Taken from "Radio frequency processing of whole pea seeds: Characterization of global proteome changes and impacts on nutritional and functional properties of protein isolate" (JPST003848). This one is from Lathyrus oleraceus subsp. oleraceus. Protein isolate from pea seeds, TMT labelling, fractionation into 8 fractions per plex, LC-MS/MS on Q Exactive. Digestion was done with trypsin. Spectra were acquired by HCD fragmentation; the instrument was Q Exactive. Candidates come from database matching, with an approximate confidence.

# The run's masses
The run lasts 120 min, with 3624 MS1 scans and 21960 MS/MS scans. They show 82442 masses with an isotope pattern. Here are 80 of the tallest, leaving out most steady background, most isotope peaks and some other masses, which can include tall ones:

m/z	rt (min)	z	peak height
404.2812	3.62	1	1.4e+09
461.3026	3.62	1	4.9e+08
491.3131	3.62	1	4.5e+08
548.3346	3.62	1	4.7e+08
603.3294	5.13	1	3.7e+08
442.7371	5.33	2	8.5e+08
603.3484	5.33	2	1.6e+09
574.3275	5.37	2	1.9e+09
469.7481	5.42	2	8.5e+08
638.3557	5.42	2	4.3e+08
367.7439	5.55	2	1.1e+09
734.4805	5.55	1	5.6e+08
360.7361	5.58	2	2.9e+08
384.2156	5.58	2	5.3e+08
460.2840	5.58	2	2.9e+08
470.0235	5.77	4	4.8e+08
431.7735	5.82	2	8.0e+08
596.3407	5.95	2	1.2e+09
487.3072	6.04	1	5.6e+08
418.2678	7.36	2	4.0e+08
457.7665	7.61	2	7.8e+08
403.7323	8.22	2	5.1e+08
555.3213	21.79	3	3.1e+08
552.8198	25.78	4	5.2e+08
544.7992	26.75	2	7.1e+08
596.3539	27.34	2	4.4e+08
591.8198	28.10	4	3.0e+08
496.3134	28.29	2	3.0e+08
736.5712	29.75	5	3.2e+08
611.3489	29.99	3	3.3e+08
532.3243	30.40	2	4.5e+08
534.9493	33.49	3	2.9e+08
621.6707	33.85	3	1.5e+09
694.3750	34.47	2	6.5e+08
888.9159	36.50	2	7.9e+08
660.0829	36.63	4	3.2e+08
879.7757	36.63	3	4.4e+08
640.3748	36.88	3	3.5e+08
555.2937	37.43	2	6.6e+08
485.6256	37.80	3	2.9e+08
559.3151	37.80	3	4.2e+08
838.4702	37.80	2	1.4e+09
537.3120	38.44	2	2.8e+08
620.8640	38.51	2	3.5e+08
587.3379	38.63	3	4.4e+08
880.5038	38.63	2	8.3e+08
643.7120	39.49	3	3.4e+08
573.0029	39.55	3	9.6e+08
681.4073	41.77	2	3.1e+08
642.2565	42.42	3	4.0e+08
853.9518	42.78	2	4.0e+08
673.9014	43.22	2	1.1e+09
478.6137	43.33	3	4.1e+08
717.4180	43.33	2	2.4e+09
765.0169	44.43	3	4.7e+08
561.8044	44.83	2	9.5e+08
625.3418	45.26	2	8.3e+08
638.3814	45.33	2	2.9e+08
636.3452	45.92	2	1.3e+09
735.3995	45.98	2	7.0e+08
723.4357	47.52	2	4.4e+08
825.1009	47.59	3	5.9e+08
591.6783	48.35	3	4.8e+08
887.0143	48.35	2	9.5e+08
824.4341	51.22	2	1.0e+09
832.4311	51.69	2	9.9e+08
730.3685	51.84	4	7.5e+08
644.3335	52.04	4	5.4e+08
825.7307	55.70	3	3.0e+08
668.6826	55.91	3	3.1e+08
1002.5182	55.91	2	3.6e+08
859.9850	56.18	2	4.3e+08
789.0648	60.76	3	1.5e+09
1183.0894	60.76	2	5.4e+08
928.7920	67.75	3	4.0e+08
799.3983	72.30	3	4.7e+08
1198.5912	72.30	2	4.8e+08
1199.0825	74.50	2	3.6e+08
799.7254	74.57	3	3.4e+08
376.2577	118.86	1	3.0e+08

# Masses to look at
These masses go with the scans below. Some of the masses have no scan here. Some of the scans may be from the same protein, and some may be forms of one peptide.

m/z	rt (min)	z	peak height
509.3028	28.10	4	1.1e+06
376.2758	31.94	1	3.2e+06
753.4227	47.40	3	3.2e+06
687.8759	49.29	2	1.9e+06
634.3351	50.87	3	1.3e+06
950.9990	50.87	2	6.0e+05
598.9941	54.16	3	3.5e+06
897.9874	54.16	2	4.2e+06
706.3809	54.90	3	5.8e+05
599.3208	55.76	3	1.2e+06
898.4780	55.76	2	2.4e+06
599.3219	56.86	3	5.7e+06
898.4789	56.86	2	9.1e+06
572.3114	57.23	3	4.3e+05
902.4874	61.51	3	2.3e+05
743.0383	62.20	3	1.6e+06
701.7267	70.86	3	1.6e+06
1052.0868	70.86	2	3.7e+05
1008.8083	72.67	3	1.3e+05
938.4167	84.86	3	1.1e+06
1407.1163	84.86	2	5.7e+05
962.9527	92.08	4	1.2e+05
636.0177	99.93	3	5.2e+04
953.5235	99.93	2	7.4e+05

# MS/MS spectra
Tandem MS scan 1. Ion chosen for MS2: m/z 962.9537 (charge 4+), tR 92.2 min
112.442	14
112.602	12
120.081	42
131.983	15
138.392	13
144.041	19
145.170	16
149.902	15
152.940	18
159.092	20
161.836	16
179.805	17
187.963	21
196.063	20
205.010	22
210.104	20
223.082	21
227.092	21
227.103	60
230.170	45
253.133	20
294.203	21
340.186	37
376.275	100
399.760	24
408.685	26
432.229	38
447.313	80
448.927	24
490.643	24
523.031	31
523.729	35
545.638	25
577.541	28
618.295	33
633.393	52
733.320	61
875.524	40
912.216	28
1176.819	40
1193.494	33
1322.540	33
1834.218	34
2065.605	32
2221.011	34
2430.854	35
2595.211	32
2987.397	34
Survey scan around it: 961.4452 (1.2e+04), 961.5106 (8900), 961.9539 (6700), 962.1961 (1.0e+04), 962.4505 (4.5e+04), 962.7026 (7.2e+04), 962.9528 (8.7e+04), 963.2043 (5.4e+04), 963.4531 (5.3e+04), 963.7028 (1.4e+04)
Plausible peptides:
1. (tmt)-SDADDTETEEASFSGQEDLNDFPEILEWAK(tmt) as its M+2 isotope, fairly confident
Protein: UDENN domain-containing protein (KIW84_013696, A0A9D5GY42)
Fragment annotation: y1 = 376.28 | y2 = 447.31 | b5 = 733.32 | y3 = 633.39 | tag ion = 230.17 | imm F = 120.08 | y5 = 875.52 | b2 = 432.23 | int. PEI = 340.19 | b4 = 618.30 | b9 = 1193.49 | b10 = 1322.54 | imm W = 159.09

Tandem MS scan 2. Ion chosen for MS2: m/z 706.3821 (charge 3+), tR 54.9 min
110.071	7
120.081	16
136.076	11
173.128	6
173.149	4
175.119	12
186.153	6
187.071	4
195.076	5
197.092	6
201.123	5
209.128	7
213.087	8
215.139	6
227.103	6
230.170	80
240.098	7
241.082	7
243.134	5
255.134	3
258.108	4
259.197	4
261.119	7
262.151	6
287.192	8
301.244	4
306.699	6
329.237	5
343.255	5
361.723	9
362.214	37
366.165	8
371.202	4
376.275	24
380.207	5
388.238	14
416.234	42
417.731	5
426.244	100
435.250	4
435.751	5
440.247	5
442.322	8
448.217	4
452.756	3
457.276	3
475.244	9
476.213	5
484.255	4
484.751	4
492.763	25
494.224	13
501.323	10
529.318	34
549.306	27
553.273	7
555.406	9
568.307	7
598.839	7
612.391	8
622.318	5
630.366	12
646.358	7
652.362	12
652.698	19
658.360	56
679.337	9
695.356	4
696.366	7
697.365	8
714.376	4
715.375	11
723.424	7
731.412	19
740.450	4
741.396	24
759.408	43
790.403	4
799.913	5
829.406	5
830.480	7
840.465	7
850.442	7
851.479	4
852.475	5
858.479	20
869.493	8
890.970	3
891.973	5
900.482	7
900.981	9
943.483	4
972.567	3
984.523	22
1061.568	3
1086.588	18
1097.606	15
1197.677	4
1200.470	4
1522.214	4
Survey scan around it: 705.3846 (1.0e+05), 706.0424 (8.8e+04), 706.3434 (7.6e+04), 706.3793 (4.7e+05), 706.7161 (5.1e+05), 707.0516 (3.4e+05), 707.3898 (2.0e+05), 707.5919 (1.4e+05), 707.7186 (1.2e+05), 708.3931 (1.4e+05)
Plausible peptides: unidentified

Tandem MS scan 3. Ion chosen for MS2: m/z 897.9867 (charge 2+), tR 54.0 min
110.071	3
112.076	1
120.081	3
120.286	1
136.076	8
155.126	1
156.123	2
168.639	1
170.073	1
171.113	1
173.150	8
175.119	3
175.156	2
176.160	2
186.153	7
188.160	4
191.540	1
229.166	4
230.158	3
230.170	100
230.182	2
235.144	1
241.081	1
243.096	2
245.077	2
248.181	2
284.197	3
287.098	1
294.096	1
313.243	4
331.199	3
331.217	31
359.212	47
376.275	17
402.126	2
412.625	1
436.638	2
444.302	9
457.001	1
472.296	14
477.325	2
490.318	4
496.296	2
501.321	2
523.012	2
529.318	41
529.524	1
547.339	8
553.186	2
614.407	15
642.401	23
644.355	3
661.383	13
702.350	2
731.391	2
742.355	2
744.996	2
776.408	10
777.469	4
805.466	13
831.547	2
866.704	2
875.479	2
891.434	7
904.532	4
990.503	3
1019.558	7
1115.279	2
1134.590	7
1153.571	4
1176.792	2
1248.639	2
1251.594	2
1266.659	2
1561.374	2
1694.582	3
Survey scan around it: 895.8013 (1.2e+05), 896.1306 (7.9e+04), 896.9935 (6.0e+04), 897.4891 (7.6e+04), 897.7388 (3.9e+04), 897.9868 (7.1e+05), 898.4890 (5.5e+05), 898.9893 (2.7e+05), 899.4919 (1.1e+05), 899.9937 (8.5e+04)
Plausible peptides:
1. (tmt)-ELGLYVDDNGNK(tmt), confident
Protein: Uncharacterized protein (KIW84_013360, A0A9D5BK51)
Fragment annotation: tag ion = 230.17 | b1 = 359.21 | b3 = 529.32 | a1 = 331.22 | b4 = 642.40 | y1 = 376.28 | a4 = 614.41 | b2 = 472.30 | y4 = 661.38 | b5 = 805.47 | y5 = 776.41 | a2 = 444.30 | imm Y = 136.08 | y3 = 547.34 | y6 = 891.43 | b8 = 1134.59 | b7 = 1019.56 | y8 = 1153.57 | a5 = 777.47 | b6 = 904.53 | y2 = 490.32 | y7 = 990.50 | y4-NH3 = 644.36 | int. LGL = 284.20 | b9 = 1248.64 | a3 = 501.32 | int. DDNG = 402.13 | y9 = 1266.66 | int. DNG = 287.10 | int. LG = 171.11

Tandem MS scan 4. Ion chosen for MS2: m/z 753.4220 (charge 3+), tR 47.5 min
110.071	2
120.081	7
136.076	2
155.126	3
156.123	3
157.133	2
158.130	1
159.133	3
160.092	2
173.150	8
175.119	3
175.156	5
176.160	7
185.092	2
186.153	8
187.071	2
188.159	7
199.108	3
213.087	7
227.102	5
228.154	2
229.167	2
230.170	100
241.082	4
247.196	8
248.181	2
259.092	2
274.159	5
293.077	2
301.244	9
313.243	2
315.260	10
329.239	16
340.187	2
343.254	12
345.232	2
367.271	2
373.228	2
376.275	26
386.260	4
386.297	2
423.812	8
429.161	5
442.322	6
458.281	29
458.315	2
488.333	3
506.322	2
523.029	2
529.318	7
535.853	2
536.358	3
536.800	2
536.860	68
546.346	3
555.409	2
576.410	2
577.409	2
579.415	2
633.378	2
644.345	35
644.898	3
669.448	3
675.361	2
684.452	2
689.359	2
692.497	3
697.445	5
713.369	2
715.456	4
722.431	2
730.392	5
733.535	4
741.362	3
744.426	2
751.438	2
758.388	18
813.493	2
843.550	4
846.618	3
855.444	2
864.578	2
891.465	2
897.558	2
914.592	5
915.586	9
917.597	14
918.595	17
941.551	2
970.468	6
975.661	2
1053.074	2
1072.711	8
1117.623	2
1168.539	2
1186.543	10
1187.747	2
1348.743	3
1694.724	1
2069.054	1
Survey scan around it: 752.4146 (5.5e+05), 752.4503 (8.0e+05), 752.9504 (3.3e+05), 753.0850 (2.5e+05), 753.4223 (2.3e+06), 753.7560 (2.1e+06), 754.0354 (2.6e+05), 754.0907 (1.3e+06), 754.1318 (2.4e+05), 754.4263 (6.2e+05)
Plausible peptides:
1. (tmt)-LDADNPDTDPELK(tmt)K(tmt), confident
Protein: Acireductone dioxygenase (KIW84_065540, A0A9D4WFT0)
Fragment annotation: tag ion = 230.17 | y5^2+ = 536.86 | b4 = 644.35 | b2 = 458.28 | y1 = 376.28 | b5 = 758.39 | b1 = 343.25 | a1 = 315.26 | b9 = 1186.54 | y5 = 1072.71 | y3^2+ = 423.81 | int. PD = 213.09 | b3 = 529.32 | b7 = 970.47 | int. PE = 227.10 | int. PELK(tmt) = 697.45 | int. PDTD = 429.16 | a5 = 730.39 | y2 = 733.54 | y3 = 846.62 | b5-NH3 = 741.36 | y7^2+ = 644.90 | y4^2+ = 488.33 | int. PE-CO = 199.11 | int. DA = 187.07 | y2^2+ = 367.27 | b6 = 855.44 | int. PD-CO = 185.09 | int. PEL = 340.19 | y6 = 1187.75 | b9-H2O = 1168.54 | y4 = 975.66

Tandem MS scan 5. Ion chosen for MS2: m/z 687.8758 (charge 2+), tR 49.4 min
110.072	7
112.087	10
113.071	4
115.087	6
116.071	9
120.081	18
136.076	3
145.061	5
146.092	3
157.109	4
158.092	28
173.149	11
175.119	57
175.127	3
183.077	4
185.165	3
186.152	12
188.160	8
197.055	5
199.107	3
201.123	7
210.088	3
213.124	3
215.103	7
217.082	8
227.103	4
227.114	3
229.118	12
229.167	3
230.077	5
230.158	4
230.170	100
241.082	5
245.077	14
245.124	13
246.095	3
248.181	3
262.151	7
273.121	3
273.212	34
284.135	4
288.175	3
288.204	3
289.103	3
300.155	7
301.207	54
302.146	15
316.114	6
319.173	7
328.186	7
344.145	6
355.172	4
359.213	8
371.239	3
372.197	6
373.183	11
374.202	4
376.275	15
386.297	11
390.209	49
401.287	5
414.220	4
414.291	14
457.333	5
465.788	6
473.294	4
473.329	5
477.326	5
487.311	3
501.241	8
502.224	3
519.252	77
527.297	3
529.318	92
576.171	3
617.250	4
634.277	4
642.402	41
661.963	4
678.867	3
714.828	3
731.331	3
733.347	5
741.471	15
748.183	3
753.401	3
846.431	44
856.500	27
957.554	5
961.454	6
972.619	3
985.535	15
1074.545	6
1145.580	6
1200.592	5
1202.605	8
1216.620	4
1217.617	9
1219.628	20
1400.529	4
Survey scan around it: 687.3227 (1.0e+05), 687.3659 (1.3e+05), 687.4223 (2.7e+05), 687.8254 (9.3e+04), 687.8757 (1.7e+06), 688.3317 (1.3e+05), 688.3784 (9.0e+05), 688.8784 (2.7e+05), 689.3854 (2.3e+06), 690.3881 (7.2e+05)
Plausible peptides:
1. (tmt)-AIDLVDEAGSR, confident
Protein: Chaperone protein ClpC, chloroplastic (P35100)
Fragment annotation: tag ion = 230.17 | b3 = 529.32 | y5 = 519.25 | y1 = 175.12 | b1 = 301.21 | y4 = 390.21 | y8 = 846.43 | b4 = 642.40 | a1 = 273.21 | y1-NH3 = 158.09 | b6 = 856.50 | b7 = 985.54 | y3-NH3 = 302.15 | b5 = 741.47 | b2 = 414.29 | int. DE = 245.08 | y2-NH3 = 245.12 | int. ID = 229.12 | y4-NH3 = 373.18 | a2 = 386.30 | imm R-NH3 = 112.09 | y5-H2O = 501.24 | int. DE-CO = 217.08 | int. DLV = 328.19 | y2 = 262.15 | y3 = 319.17 | int. ID-CO = 201.12 | int. VD = 215.10 | int. DEA = 316.11 | y9 = 961.45 | y10 = 1074.55 | y4-H2O = 372.20 | int. VDE = 344.15 | int. GS = 145.06 | y7 = 733.35 | y6 = 634.28 | y1-H2O = 157.11 | y6-NH3 = 617.25 | prec-H2O^2+ = 678.87 | y5-NH3 = 502.22

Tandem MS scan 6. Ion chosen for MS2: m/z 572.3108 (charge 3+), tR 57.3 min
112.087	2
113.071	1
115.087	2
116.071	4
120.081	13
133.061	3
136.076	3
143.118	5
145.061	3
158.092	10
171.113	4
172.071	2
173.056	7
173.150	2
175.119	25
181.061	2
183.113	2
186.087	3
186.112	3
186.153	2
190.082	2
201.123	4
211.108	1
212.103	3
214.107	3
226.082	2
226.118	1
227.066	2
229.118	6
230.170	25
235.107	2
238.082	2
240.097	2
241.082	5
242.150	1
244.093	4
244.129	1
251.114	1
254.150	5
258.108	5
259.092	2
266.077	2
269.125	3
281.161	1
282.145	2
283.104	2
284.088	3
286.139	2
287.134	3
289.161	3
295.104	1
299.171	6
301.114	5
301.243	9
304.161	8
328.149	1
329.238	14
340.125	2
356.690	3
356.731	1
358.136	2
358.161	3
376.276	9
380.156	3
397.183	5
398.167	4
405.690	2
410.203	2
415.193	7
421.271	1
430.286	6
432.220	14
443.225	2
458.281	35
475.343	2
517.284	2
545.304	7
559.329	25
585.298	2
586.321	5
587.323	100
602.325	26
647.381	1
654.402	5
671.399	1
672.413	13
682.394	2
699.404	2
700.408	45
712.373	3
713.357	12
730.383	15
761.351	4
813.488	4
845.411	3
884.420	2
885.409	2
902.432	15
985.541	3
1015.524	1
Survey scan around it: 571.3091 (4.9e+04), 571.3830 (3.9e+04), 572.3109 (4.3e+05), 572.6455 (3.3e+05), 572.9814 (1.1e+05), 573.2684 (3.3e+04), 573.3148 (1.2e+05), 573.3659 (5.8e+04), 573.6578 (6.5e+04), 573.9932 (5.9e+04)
Plausible peptides:
1. (tmt)-VEELLGDQGIQER, confident
Protein: UDP-glycosyltransferase 83A1 (KIW84_036092, A0A9D4Y3Z8)
Fragment annotation: b3 = 587.32 | b4 = 700.41 | b2 = 458.28 | y5 = 602.33 | y1 = 175.12 | a3 = 559.33 | tag ion = 230.17 | y6 = 730.38 | y8 = 902.43 | b1 = 329.24 | y3 = 432.22 | a4 = 672.41 | y6-NH3 = 713.36 | y1-NH3 = 158.09 | a1 = 301.24 | y2 = 304.16 | y3-NH3 = 415.19 | y4 = 545.30 | int. GD = 173.06 | int. QGI = 299.17 | a2 = 430.29 | int. QE = 258.11 | int. GDQ = 301.11 | int. EE-H2O = 241.08 | int. LG-CO = 143.12 | int. LG = 171.11 | b5 = 813.49 | int. DQ = 244.09 | int. QG = 186.09 | y2-NH3 = 287.13 | y6-H2O = 712.37 | int. GD-CO = 145.06 | y7 = 845.41 | b7 = 985.54 | y6-H2O^2+ = 356.69 | imm R-NH3 = 112.09 | int. GDQG = 358.14 | b4-H2O = 682.39 | y5-NH3 = 585.30 | int. QE-H2O = 240.10 | int. LGD = 286.14 | int. EE = 259.09 | y8-H2O = 884.42 | y8-NH3 = 885.41 | y9 = 1015.52 | int. IQ = 242.15

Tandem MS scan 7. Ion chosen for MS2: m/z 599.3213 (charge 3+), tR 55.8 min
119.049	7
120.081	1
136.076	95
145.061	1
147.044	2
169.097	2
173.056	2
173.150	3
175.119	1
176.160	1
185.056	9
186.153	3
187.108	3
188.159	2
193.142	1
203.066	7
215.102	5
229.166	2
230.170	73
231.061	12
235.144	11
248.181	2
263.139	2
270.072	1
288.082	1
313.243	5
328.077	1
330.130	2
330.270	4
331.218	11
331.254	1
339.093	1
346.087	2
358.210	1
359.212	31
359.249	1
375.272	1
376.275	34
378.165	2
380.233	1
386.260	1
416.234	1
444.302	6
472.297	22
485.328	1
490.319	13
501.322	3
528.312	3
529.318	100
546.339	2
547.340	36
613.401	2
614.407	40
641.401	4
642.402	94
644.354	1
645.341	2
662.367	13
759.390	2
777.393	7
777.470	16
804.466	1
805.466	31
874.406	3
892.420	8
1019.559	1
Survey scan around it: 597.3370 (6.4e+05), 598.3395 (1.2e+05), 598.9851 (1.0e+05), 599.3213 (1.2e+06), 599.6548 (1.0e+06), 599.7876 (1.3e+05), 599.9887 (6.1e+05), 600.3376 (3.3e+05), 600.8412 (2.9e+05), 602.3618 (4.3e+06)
Against scan 3, this peptide measures about 0.98 Da heavier. Shared peaks include that scan's b2, b3, b4, b5, b7, y1, y2 and y3. Shifted by that mass: that scan's y4 to 662.37, y5 to 777.39, y6 to 892.42.
Plausible peptides:
1. (tmt)-ELGLYVDDN(deam)GNK(tmt), confident
Protein: Uncharacterized protein (KIW84_013360, A0A9D5BK51)
Fragment annotation: b3 = 529.32 | imm Y = 136.08 | b4 = 642.40 | tag ion = 230.17 | a4 = 614.41 | y3 = 547.34 | y1 = 376.28 | b1 = 359.21 | b5 = 805.47 | b2 = 472.30 | a5 = 777.47 | y4 = 662.37 | y2 = 490.32 | int. DD = 231.06 | a1 = 331.22 | int. YV-CO = 235.14 | y6 = 892.42 | int. DD-CO = 203.07 | y5 = 777.39 | a2 = 444.30 | int. VD = 215.10 | a3 = 501.32 | int. VD-CO = 187.11 | y6-H2O = 874.41 | int. YV = 263.14 | int. DDN(deam) = 346.09 | y4-NH3 = 645.34 | int. VDD = 330.13 | y5-H2O = 759.39 | int. N(deam)G = 173.06 | int. YVD = 378.17 | y4-H2O = 644.35 | y1-NH3 = 359.25 | int. DN(deam)G = 288.08 | int. N(deam)G-CO = 145.06 | b7 = 1019.56

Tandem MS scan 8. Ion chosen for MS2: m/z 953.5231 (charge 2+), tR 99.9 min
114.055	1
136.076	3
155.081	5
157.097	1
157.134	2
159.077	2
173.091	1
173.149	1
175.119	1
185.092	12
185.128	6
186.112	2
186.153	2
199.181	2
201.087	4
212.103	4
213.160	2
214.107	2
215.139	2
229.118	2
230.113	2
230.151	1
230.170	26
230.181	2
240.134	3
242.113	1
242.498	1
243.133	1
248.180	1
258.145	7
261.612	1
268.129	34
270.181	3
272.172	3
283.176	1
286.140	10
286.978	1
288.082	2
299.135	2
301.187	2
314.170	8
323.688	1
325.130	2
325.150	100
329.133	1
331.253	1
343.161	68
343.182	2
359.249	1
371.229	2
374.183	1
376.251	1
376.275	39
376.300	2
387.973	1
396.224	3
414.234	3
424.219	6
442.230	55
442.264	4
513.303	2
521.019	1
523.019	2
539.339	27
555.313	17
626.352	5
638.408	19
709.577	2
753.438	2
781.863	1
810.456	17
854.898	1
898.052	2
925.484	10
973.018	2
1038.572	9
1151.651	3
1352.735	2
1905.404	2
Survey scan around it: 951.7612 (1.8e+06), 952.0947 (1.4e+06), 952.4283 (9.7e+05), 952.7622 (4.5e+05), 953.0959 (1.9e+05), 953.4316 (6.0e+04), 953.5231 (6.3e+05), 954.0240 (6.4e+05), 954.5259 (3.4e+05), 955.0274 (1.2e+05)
Plausible peptides:
1. (ac)-AATGVLAEIIDGDVYK(tmt), confident
Protein: NADP-dependent glyceraldehyde-3-phosphate dehydrogenase (GAPN, P81406)
Fragment annotation: b4-H2O = 325.15 | b4 = 343.16 | b5 = 442.23 | y1 = 376.28 | b3-H2O = 268.13 | y2 = 539.34 | tag ion = 230.17 | y3 = 638.41 | y5 = 810.46 | b6 = 555.31 | b2 = 185.09 | b3 = 286.14 | y6 = 925.48 | y7 = 1038.57 | int. LAE = 314.17 | a3 = 258.15 | b5-H2O = 424.22 | int. LA = 185.13 | int. AT-H2O = 155.08 | b7 = 626.35 | int. ATG-H2O = 212.10 | int. AE = 201.09 | a5 = 414.23 | int. GVL = 270.18 | y8 = 1151.65 | imm Y = 136.08 | int. ATG = 230.11 | int. VL = 213.16 | int. TGVL = 371.23 | y4 = 753.44 | int. TG = 159.08 | int. EI-CO = 215.14 | int. ID = 229.12 | int. LA-CO = 157.13 | int. DGD = 288.08 | int. EI = 243.13 | int. AT = 173.09 | y1-NH3 = 359.25 | b1 = 114.06 | a2 = 157.10

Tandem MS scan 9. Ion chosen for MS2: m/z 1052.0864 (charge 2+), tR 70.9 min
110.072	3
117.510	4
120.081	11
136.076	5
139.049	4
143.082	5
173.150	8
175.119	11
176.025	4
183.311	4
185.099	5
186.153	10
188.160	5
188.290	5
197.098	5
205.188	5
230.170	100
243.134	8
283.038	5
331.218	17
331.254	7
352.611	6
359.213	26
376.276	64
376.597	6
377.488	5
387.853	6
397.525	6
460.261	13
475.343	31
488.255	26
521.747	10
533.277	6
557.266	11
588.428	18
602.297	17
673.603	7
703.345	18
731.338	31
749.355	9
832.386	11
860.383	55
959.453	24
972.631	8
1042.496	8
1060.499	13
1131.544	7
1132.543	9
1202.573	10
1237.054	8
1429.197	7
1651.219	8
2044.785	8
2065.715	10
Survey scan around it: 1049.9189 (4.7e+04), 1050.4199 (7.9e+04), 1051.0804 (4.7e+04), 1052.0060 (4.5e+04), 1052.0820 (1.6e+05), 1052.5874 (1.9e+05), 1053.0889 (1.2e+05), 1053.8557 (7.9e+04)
Plausible peptides:
1. (tmt)-EENEEVTAAAELLVK(tmt), confident
Protein: Ran-binding protein 1 c (KIW84_012648, A0A9D5BI24)
Fragment annotation: tag ion = 230.17 | y1 = 376.28 | b5 = 860.38 | y2 = 475.34 | b4 = 731.34 | b2 = 488.26 | b1 = 359.21 | b6 = 959.45 | y3 = 588.43 | a4 = 703.35 | b3 = 602.30 | a1 = 331.22 | b7 = 1060.50 | a2 = 460.26 | a5 = 832.39 | b9 = 1202.57 | b8 isotope = 1132.54 | y7 = 972.63 | b7-H2O = 1042.50 | int. EL = 243.13 | b8 = 1131.54 | int. AA = 143.08

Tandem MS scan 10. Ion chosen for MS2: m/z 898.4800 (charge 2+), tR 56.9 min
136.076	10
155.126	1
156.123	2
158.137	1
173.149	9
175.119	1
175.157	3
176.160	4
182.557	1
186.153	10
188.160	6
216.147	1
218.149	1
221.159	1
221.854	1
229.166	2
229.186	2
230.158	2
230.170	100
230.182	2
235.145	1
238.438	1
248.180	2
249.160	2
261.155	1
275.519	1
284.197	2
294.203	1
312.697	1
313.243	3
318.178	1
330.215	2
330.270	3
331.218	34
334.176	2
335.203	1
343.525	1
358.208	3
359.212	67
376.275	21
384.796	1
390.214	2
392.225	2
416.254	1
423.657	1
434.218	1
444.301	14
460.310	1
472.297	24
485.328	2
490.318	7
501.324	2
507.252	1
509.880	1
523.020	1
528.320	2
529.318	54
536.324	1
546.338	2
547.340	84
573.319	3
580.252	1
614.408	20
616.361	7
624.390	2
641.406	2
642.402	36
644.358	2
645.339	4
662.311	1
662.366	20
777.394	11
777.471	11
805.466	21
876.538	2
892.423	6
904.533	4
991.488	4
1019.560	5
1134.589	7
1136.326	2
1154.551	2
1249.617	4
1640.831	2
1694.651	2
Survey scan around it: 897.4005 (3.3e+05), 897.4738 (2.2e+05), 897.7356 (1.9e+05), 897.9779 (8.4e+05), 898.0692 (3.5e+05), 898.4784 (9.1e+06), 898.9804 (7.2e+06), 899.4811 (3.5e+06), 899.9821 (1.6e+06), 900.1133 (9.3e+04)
Same neutral mass as scan 7, in a different charge state. The peaks in common include scan 7's b5, b7, y1, y2, y3, y4, y5 and y6.
Plausible peptides:
1. (tmt)-ELGLYVDDN(deam)GNK(tmt), confident
Protein: Uncharacterized protein (KIW84_013360, A0A9D5BK51)
Fragment annotation: tag ion = 230.17 | y3 = 547.34 | b1 = 359.21 | b3 = 529.32 | b4 = 642.40 | a1 = 331.22 | b2 = 472.30 | y1 = 376.28 | b5 = 805.47 | a4 = 614.41 | y4 = 662.37 | a2 = 444.30 | y5 = 777.39 | a5 = 777.47 | imm Y = 136.08 | b8 = 1134.59 | y2 = 490.32 | y6 = 892.42 | b7 = 1019.56 | y4-NH3 = 645.34 | y7 = 991.49 | b9 = 1249.62 | b6 = 904.53 | y8 = 1154.55 | int. LGL = 284.20 | a6 = 876.54 | a3 = 501.32 | int. GLY = 334.18 | y4-H2O = 644.36 | b4-H2O = 624.39

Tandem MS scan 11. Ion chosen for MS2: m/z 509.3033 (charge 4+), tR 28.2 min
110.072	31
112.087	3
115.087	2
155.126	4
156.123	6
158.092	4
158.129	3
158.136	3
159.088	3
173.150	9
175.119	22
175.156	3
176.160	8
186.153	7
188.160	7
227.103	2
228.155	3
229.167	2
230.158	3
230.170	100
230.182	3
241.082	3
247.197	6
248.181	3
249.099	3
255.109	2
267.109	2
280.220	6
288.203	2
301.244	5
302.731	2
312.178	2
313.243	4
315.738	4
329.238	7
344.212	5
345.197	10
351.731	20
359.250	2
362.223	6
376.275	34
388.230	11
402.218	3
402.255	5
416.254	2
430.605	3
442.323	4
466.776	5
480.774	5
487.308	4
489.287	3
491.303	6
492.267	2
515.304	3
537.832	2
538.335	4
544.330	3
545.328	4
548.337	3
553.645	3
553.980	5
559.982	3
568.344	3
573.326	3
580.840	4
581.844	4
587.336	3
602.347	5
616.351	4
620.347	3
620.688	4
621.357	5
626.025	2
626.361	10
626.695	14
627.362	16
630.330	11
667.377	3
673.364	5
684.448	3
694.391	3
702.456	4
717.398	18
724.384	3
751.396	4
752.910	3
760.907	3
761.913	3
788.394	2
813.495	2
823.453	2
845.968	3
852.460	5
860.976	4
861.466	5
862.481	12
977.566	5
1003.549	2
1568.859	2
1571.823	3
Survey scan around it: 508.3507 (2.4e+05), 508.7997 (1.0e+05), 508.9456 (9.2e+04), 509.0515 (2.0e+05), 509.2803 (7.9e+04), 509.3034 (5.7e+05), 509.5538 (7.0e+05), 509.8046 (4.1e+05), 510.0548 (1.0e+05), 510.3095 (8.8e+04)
Plausible peptides:
1. (tmt)-K(tmt)DEEK(tmt)PEDK(tmt), confident
Protein: Ran-binding protein 1 c (KIW84_012648, A0A9D5BI24)
Fragment annotation: tag ion = 230.17 | y1 = 376.28 | b2^2+ = 351.73 | y4 = 717.40 | y2 = 491.30 | b4^2+ = 480.77 | y6^2+ = 602.35 | b2 = 702.46 | y3 = 620.35 | b2-H2O = 684.45 | y8^2+ = 724.38 | b7^3+ = 515.30 | b8^3+ = 553.65 | b3^2+ = 416.25 | y5^2+ = 537.83 | y1-NH3 = 359.25

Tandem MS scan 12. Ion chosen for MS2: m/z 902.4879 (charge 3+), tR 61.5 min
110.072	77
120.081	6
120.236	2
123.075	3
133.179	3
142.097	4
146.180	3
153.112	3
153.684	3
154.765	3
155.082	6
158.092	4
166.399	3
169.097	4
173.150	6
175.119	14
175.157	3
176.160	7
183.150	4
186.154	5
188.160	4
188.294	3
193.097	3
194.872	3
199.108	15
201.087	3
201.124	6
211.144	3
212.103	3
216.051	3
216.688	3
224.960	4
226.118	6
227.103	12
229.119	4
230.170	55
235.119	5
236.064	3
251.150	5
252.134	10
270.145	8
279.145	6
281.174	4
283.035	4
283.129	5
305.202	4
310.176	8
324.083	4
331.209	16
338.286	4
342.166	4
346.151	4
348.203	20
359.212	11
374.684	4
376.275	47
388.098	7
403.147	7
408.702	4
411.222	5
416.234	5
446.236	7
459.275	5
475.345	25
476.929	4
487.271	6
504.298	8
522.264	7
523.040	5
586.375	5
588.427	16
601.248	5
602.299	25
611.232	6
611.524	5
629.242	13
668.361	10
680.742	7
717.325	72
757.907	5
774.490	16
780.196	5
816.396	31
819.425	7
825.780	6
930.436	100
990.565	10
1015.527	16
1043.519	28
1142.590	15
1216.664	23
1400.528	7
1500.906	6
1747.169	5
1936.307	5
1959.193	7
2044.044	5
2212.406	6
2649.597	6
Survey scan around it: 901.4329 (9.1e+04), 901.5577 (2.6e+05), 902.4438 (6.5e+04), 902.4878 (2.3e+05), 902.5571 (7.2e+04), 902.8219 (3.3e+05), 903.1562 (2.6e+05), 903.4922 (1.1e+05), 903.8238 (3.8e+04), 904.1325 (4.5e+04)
Plausible peptides:
1. (tmt)-EGADDVNIVPIHPETDGEIVK(tmt), confident
Protein: UDENN domain-containing protein (KIW84_013696, A0A9D5GY42)
Fragment annotation: b7 = 930.44 | imm H = 110.07 | b5 = 717.33 | tag ion = 230.17 | y1 = 376.28 | b6 = 816.40 | b8 = 1043.52 | y2 = 475.35 | b4 = 602.30 | y9 = 1216.66 | int. PIH = 348.20 | a8 = 1015.53 | y3 = 588.43 | y5 = 774.49 | int. PE-CO = 199.11 | b9 = 1142.59 | int. PETDGE = 629.24 | int. PE = 227.10 | b1 = 359.21 | y7 = 990.57 | y10-H2O^2+ = 668.36 | int. ETDG = 403.15 | b3 = 487.27 | int. IH = 251.15 | a3 = 459.28 | b2 = 416.23 | int. HP = 235.12 | int. PI-CO = 183.15 | int. PI = 211.14

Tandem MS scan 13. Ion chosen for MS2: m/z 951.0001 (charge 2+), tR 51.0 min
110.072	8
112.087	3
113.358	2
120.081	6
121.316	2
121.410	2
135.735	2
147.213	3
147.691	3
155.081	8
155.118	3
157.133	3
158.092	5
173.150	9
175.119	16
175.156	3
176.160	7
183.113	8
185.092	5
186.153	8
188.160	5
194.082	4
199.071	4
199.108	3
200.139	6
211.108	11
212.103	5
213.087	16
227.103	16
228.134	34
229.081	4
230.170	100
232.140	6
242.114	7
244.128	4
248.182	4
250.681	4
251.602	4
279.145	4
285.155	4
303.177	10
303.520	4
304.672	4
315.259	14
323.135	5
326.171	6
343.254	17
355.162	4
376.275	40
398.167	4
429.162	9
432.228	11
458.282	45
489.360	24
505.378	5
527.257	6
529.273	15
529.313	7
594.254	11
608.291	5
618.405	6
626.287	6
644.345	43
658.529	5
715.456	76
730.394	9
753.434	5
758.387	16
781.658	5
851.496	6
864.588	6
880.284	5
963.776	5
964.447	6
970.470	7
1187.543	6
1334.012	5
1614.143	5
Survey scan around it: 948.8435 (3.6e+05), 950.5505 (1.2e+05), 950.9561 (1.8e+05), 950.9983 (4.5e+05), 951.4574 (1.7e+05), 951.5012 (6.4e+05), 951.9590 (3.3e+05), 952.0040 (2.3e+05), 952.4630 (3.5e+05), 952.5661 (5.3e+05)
Against scan 4, this peptide measures about 357.26 Da lighter. Shared peaks include that scan's b1, b2, b3, b4, b5, b7 and y1. Moved by the same mass: that scan's y3 to 489.36 (y2 here), y4 to 618.41 (y3 here), y5 to 715.46 (y4 here).
Plausible peptides:
1. (tmt)-LDADNPDTDPELK(tmt), confident
Protein: Acireductone dioxygenase (KIW84_065540, A0A9D4WFT0)
Fragment annotation: tag ion = 230.17 | y4 = 715.46 | b2 = 458.28 | b4 = 644.35 | y1 = 376.28 | y2 = 489.36 | b1 = 343.25 | b5 = 758.39 | a1 = 315.26 | int. PDTD = 429.16 | a5 = 730.39 | b3 = 529.31 | b7 = 970.47 | y3 = 618.41 | int. ADNP = 398.17

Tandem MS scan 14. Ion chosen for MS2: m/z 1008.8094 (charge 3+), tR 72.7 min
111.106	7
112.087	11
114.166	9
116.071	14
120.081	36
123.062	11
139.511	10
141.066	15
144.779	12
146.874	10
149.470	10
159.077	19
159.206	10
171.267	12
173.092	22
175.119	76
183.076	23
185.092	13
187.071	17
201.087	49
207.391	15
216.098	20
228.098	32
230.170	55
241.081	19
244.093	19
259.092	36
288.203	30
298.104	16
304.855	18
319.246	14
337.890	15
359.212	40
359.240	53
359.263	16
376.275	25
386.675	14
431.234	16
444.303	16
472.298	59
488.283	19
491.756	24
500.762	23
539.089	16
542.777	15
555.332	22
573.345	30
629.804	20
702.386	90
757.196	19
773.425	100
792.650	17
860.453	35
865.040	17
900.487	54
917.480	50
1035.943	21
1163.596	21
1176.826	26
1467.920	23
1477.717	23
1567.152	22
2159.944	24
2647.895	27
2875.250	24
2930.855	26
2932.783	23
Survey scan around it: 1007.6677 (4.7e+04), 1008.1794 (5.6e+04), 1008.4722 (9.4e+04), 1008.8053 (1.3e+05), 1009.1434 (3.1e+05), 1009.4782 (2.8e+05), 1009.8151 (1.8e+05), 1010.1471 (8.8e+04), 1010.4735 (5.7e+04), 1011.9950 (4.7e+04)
Plausible peptides:
1. (tmt)-EITEASGTEEAEADAEFDNALNEAIR, confident
Protein: Uncharacterized protein (KIW84_056309, A0A9D5AL52)
Fragment annotation: b5 = 773.43 | b4 = 702.39 | y1 = 175.12 | b2 = 472.30 | tag ion = 230.17 | y8 = 900.49 | y3 = 359.24 | b7 = 917.48 | int. EA = 201.09 | b1 = 359.21 | imm F = 120.08 | int. EE = 259.09 | b6 = 860.45 | b3 = 573.35 | y2 = 288.20 | int. EA-H2O = 183.08 | b3-H2O = 555.33 | int. EA-CO = 173.09 | int. ASG = 216.10 | int. NE = 244.09 | y4 = 488.28 | int. EE-H2O = 241.08 | int. AS = 159.08 | int. AD = 187.07 | a2 = 444.30 | int. AS-H2O = 141.07 | imm R-NH3 = 112.09

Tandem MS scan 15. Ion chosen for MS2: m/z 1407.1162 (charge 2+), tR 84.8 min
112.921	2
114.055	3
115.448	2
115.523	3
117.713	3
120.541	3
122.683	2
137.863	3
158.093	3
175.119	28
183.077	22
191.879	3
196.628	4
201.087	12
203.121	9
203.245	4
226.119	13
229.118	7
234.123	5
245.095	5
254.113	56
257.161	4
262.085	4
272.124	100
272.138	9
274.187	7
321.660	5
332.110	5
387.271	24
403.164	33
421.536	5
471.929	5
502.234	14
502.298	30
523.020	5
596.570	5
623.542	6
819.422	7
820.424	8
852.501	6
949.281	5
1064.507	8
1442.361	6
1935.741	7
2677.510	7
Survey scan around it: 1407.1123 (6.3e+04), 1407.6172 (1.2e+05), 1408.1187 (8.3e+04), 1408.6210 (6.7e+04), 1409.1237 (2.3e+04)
Plausible peptides:
1. (ac)-ASAMVEDANFEDDQLANMTTDDIVR, fairly confident
Protein: TATA-binding protein (KIW84_015806, A0A9D5H0W8)
Fragment annotation: b3 = 272.12 | b3-H2O = 254.11 | b4 = 403.16 | y4 = 502.30 | y1 = 175.12 | y3 = 387.27 | b2-H2O = 183.08 | b5 = 502.23 | b2 = 201.09 | y9 = 1064.51 | y7 = 819.42 | y2 = 274.19 | int. VE = 229.12 | int. TDD = 332.11 | y2-NH3 = 257.16 | y1-NH3 = 158.09 | b1 = 114.06

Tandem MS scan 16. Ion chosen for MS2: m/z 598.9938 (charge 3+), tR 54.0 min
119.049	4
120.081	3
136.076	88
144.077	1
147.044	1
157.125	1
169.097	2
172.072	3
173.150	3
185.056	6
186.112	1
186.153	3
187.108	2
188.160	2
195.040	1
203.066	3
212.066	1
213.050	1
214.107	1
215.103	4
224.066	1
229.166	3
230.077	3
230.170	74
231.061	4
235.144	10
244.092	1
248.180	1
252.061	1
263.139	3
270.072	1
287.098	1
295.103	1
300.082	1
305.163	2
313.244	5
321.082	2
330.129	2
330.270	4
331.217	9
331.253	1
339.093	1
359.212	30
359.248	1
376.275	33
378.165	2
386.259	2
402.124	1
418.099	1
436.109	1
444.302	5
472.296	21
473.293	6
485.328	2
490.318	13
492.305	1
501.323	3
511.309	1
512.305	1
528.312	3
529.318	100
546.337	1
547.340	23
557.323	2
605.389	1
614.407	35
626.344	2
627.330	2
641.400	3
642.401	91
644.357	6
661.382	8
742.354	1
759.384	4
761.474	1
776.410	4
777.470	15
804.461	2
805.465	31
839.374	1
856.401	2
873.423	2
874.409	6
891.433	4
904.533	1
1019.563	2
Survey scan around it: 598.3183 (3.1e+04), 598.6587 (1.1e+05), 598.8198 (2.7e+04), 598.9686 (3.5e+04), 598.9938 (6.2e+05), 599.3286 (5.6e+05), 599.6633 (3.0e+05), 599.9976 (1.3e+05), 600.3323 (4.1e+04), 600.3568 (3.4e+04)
The same neutral mass as scan 3, in a different charge state and at about the same time. Shared peaks include scan 3's b6, b7, y1, y2, y3, y4, y5 and y6.
Plausible peptides:
1. (tmt)-ELGLYVDDNGNK(tmt), confident
Protein: Uncharacterized protein (KIW84_013360, A0A9D5BK51)
Fragment annotation: b3 = 529.32 | b4 = 642.40 | imm Y = 136.08 | tag ion = 230.17 | a4 = 614.41 | y1 = 376.28 | b5 = 805.47 | b1 = 359.21 | y3 = 547.34 | b2 = 472.30 | a5 = 777.47 | y2 = 490.32 | int. YV-CO = 235.14 | a1 = 331.22 | y4 = 661.38 | y2-NH3 = 473.29 | y6-NH3 = 874.41 | y4-NH3 = 644.36 | a2 = 444.30 | y5 = 776.41 | int. VD = 215.10 | y6 = 891.43 | y5-NH3 = 759.38 | int. DD = 231.06 | a3 = 501.32 | int. DD-CO = 203.07 | int. NG = 172.07 | int. DN = 230.08 | int. YV = 263.14 | int. VDD = 330.13 | int. VD-CO = 187.11 | b7 = 1019.56 | y6-H2O = 873.42 | int. YVD = 378.17 | int. DNG = 287.10 | int. DDNG = 402.12 | y1-NH3 = 359.25 | b6 = 904.53 | b3-H2O = 511.31 | int. NG-CO = 144.08

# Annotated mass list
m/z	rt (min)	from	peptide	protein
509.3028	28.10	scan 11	(tmt)-K(tmt)DEEK(tmt)PEDK(tmt)	Ran-binding protein 1 c (A0A9D5BI24)
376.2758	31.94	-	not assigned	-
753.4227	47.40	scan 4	(tmt)-LDADNPDTDPELK(tmt)K(tmt)	Acireductone dioxygenase (A0A9D4WFT0)
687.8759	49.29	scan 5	(tmt)-AIDLVDEAGSR	Chaperone protein ClpC, chloroplastic (P35100)
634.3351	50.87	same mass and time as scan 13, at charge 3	(tmt)-LDADNPDTDPELK(tmt)	Acireductone dioxygenase (A0A9D4WFT0)
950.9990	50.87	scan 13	(tmt)-LDADNPDTDPELK(tmt)	Acireductone dioxygenase (A0A9D4WFT0)
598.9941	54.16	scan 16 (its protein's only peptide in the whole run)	(tmt)-ELGLYVDDNGNK(tmt)	Uncharacterized protein (A0A9D5BK51) (rests on one peptide)
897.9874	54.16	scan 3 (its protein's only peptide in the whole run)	(tmt)-ELGLYVDDNGNK(tmt)	Uncharacterized protein (A0A9D5BK51) (rests on one peptide)
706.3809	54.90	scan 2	not assigned	-
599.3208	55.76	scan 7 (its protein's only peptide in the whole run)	(tmt)-ELGLYVDDN(deam)GNK(tmt)	Uncharacterized protein (A0A9D5BK51) (rests on one peptide)
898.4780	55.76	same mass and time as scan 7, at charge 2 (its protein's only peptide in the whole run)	(tmt)-ELGLYVDDN(deam)GNK(tmt)	Uncharacterized protein (A0A9D5BK51) (rests on one peptide)
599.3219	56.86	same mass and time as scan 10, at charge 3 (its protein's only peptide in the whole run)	(tmt)-ELGLYVDDN(deam)GNK(tmt)	Uncharacterized protein (A0A9D5BK51) (rests on one peptide)
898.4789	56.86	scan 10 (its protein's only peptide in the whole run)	(tmt)-ELGLYVDDN(deam)GNK(tmt)	Uncharacterized protein (A0A9D5BK51) (rests on one peptide)
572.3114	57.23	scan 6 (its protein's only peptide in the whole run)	(tmt)-VEELLGDQGIQER	UDP-glycosyltransferase 83A1 (A0A9D4Y3Z8) (rests on one peptide)
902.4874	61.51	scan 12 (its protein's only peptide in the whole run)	(tmt)-EGADDVNIVPIHPETDGEIVK(tmt)	UDENN domain-containing protein (A0A9D5GY42) (rests on one peptide)
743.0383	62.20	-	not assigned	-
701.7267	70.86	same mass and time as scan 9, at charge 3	(tmt)-EENEEVTAAAELLVK(tmt)	Ran-binding protein 1 c (A0A9D5BI24)
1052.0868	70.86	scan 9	(tmt)-EENEEVTAAAELLVK(tmt)	Ran-binding protein 1 c (A0A9D5BI24)
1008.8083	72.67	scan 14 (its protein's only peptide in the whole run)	(tmt)-EITEASGTEEAEADAEFDNALNEAIR	Uncharacterized protein (A0A9D5AL52) (rests on one peptide)
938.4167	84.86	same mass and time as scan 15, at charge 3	(ac)-ASAMVEDANFEDDQLANMTTDDIVR	TATA-binding protein (A0A9D5H0W8)
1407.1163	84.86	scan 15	(ac)-ASAMVEDANFEDDQLANMTTDDIVR	TATA-binding protein (A0A9D5H0W8)
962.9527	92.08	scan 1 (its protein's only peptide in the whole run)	(tmt)-SDADDTETEEASFSGQEDLNDFPEILEWAK(tmt) as its M+2 isotope	UDENN domain-containing protein (A0A9D5GY42) (rests on one peptide)
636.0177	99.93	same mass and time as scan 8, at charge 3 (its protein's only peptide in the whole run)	(ac)-AATGVLAEIIDGDVYK(tmt)	GAPN (rests on one peptide)
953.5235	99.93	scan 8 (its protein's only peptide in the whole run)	(ac)-AATGVLAEIIDGDVYK(tmt)	GAPN (rests on one peptide)

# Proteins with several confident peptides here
- Scans 1 and 12: 2 peptides of UDENN domain-containing protein (KIW84_013696, A0A9D5GY42). These scans cover residues 438-458 and 521-550 of its 860 residues.
- Scans 4 and 13: 2 peptides of Acireductone dioxygenase (KIW84_065540, A0A9D4WFT0). These scans cover residues 50-63 of its 198 residues.
- Scans 9 and 11: 2 peptides of Ran-binding protein 1 c (KIW84_012648, A0A9D5BI24). These scans cover residues 160-174 and 191-199 of its 225 residues.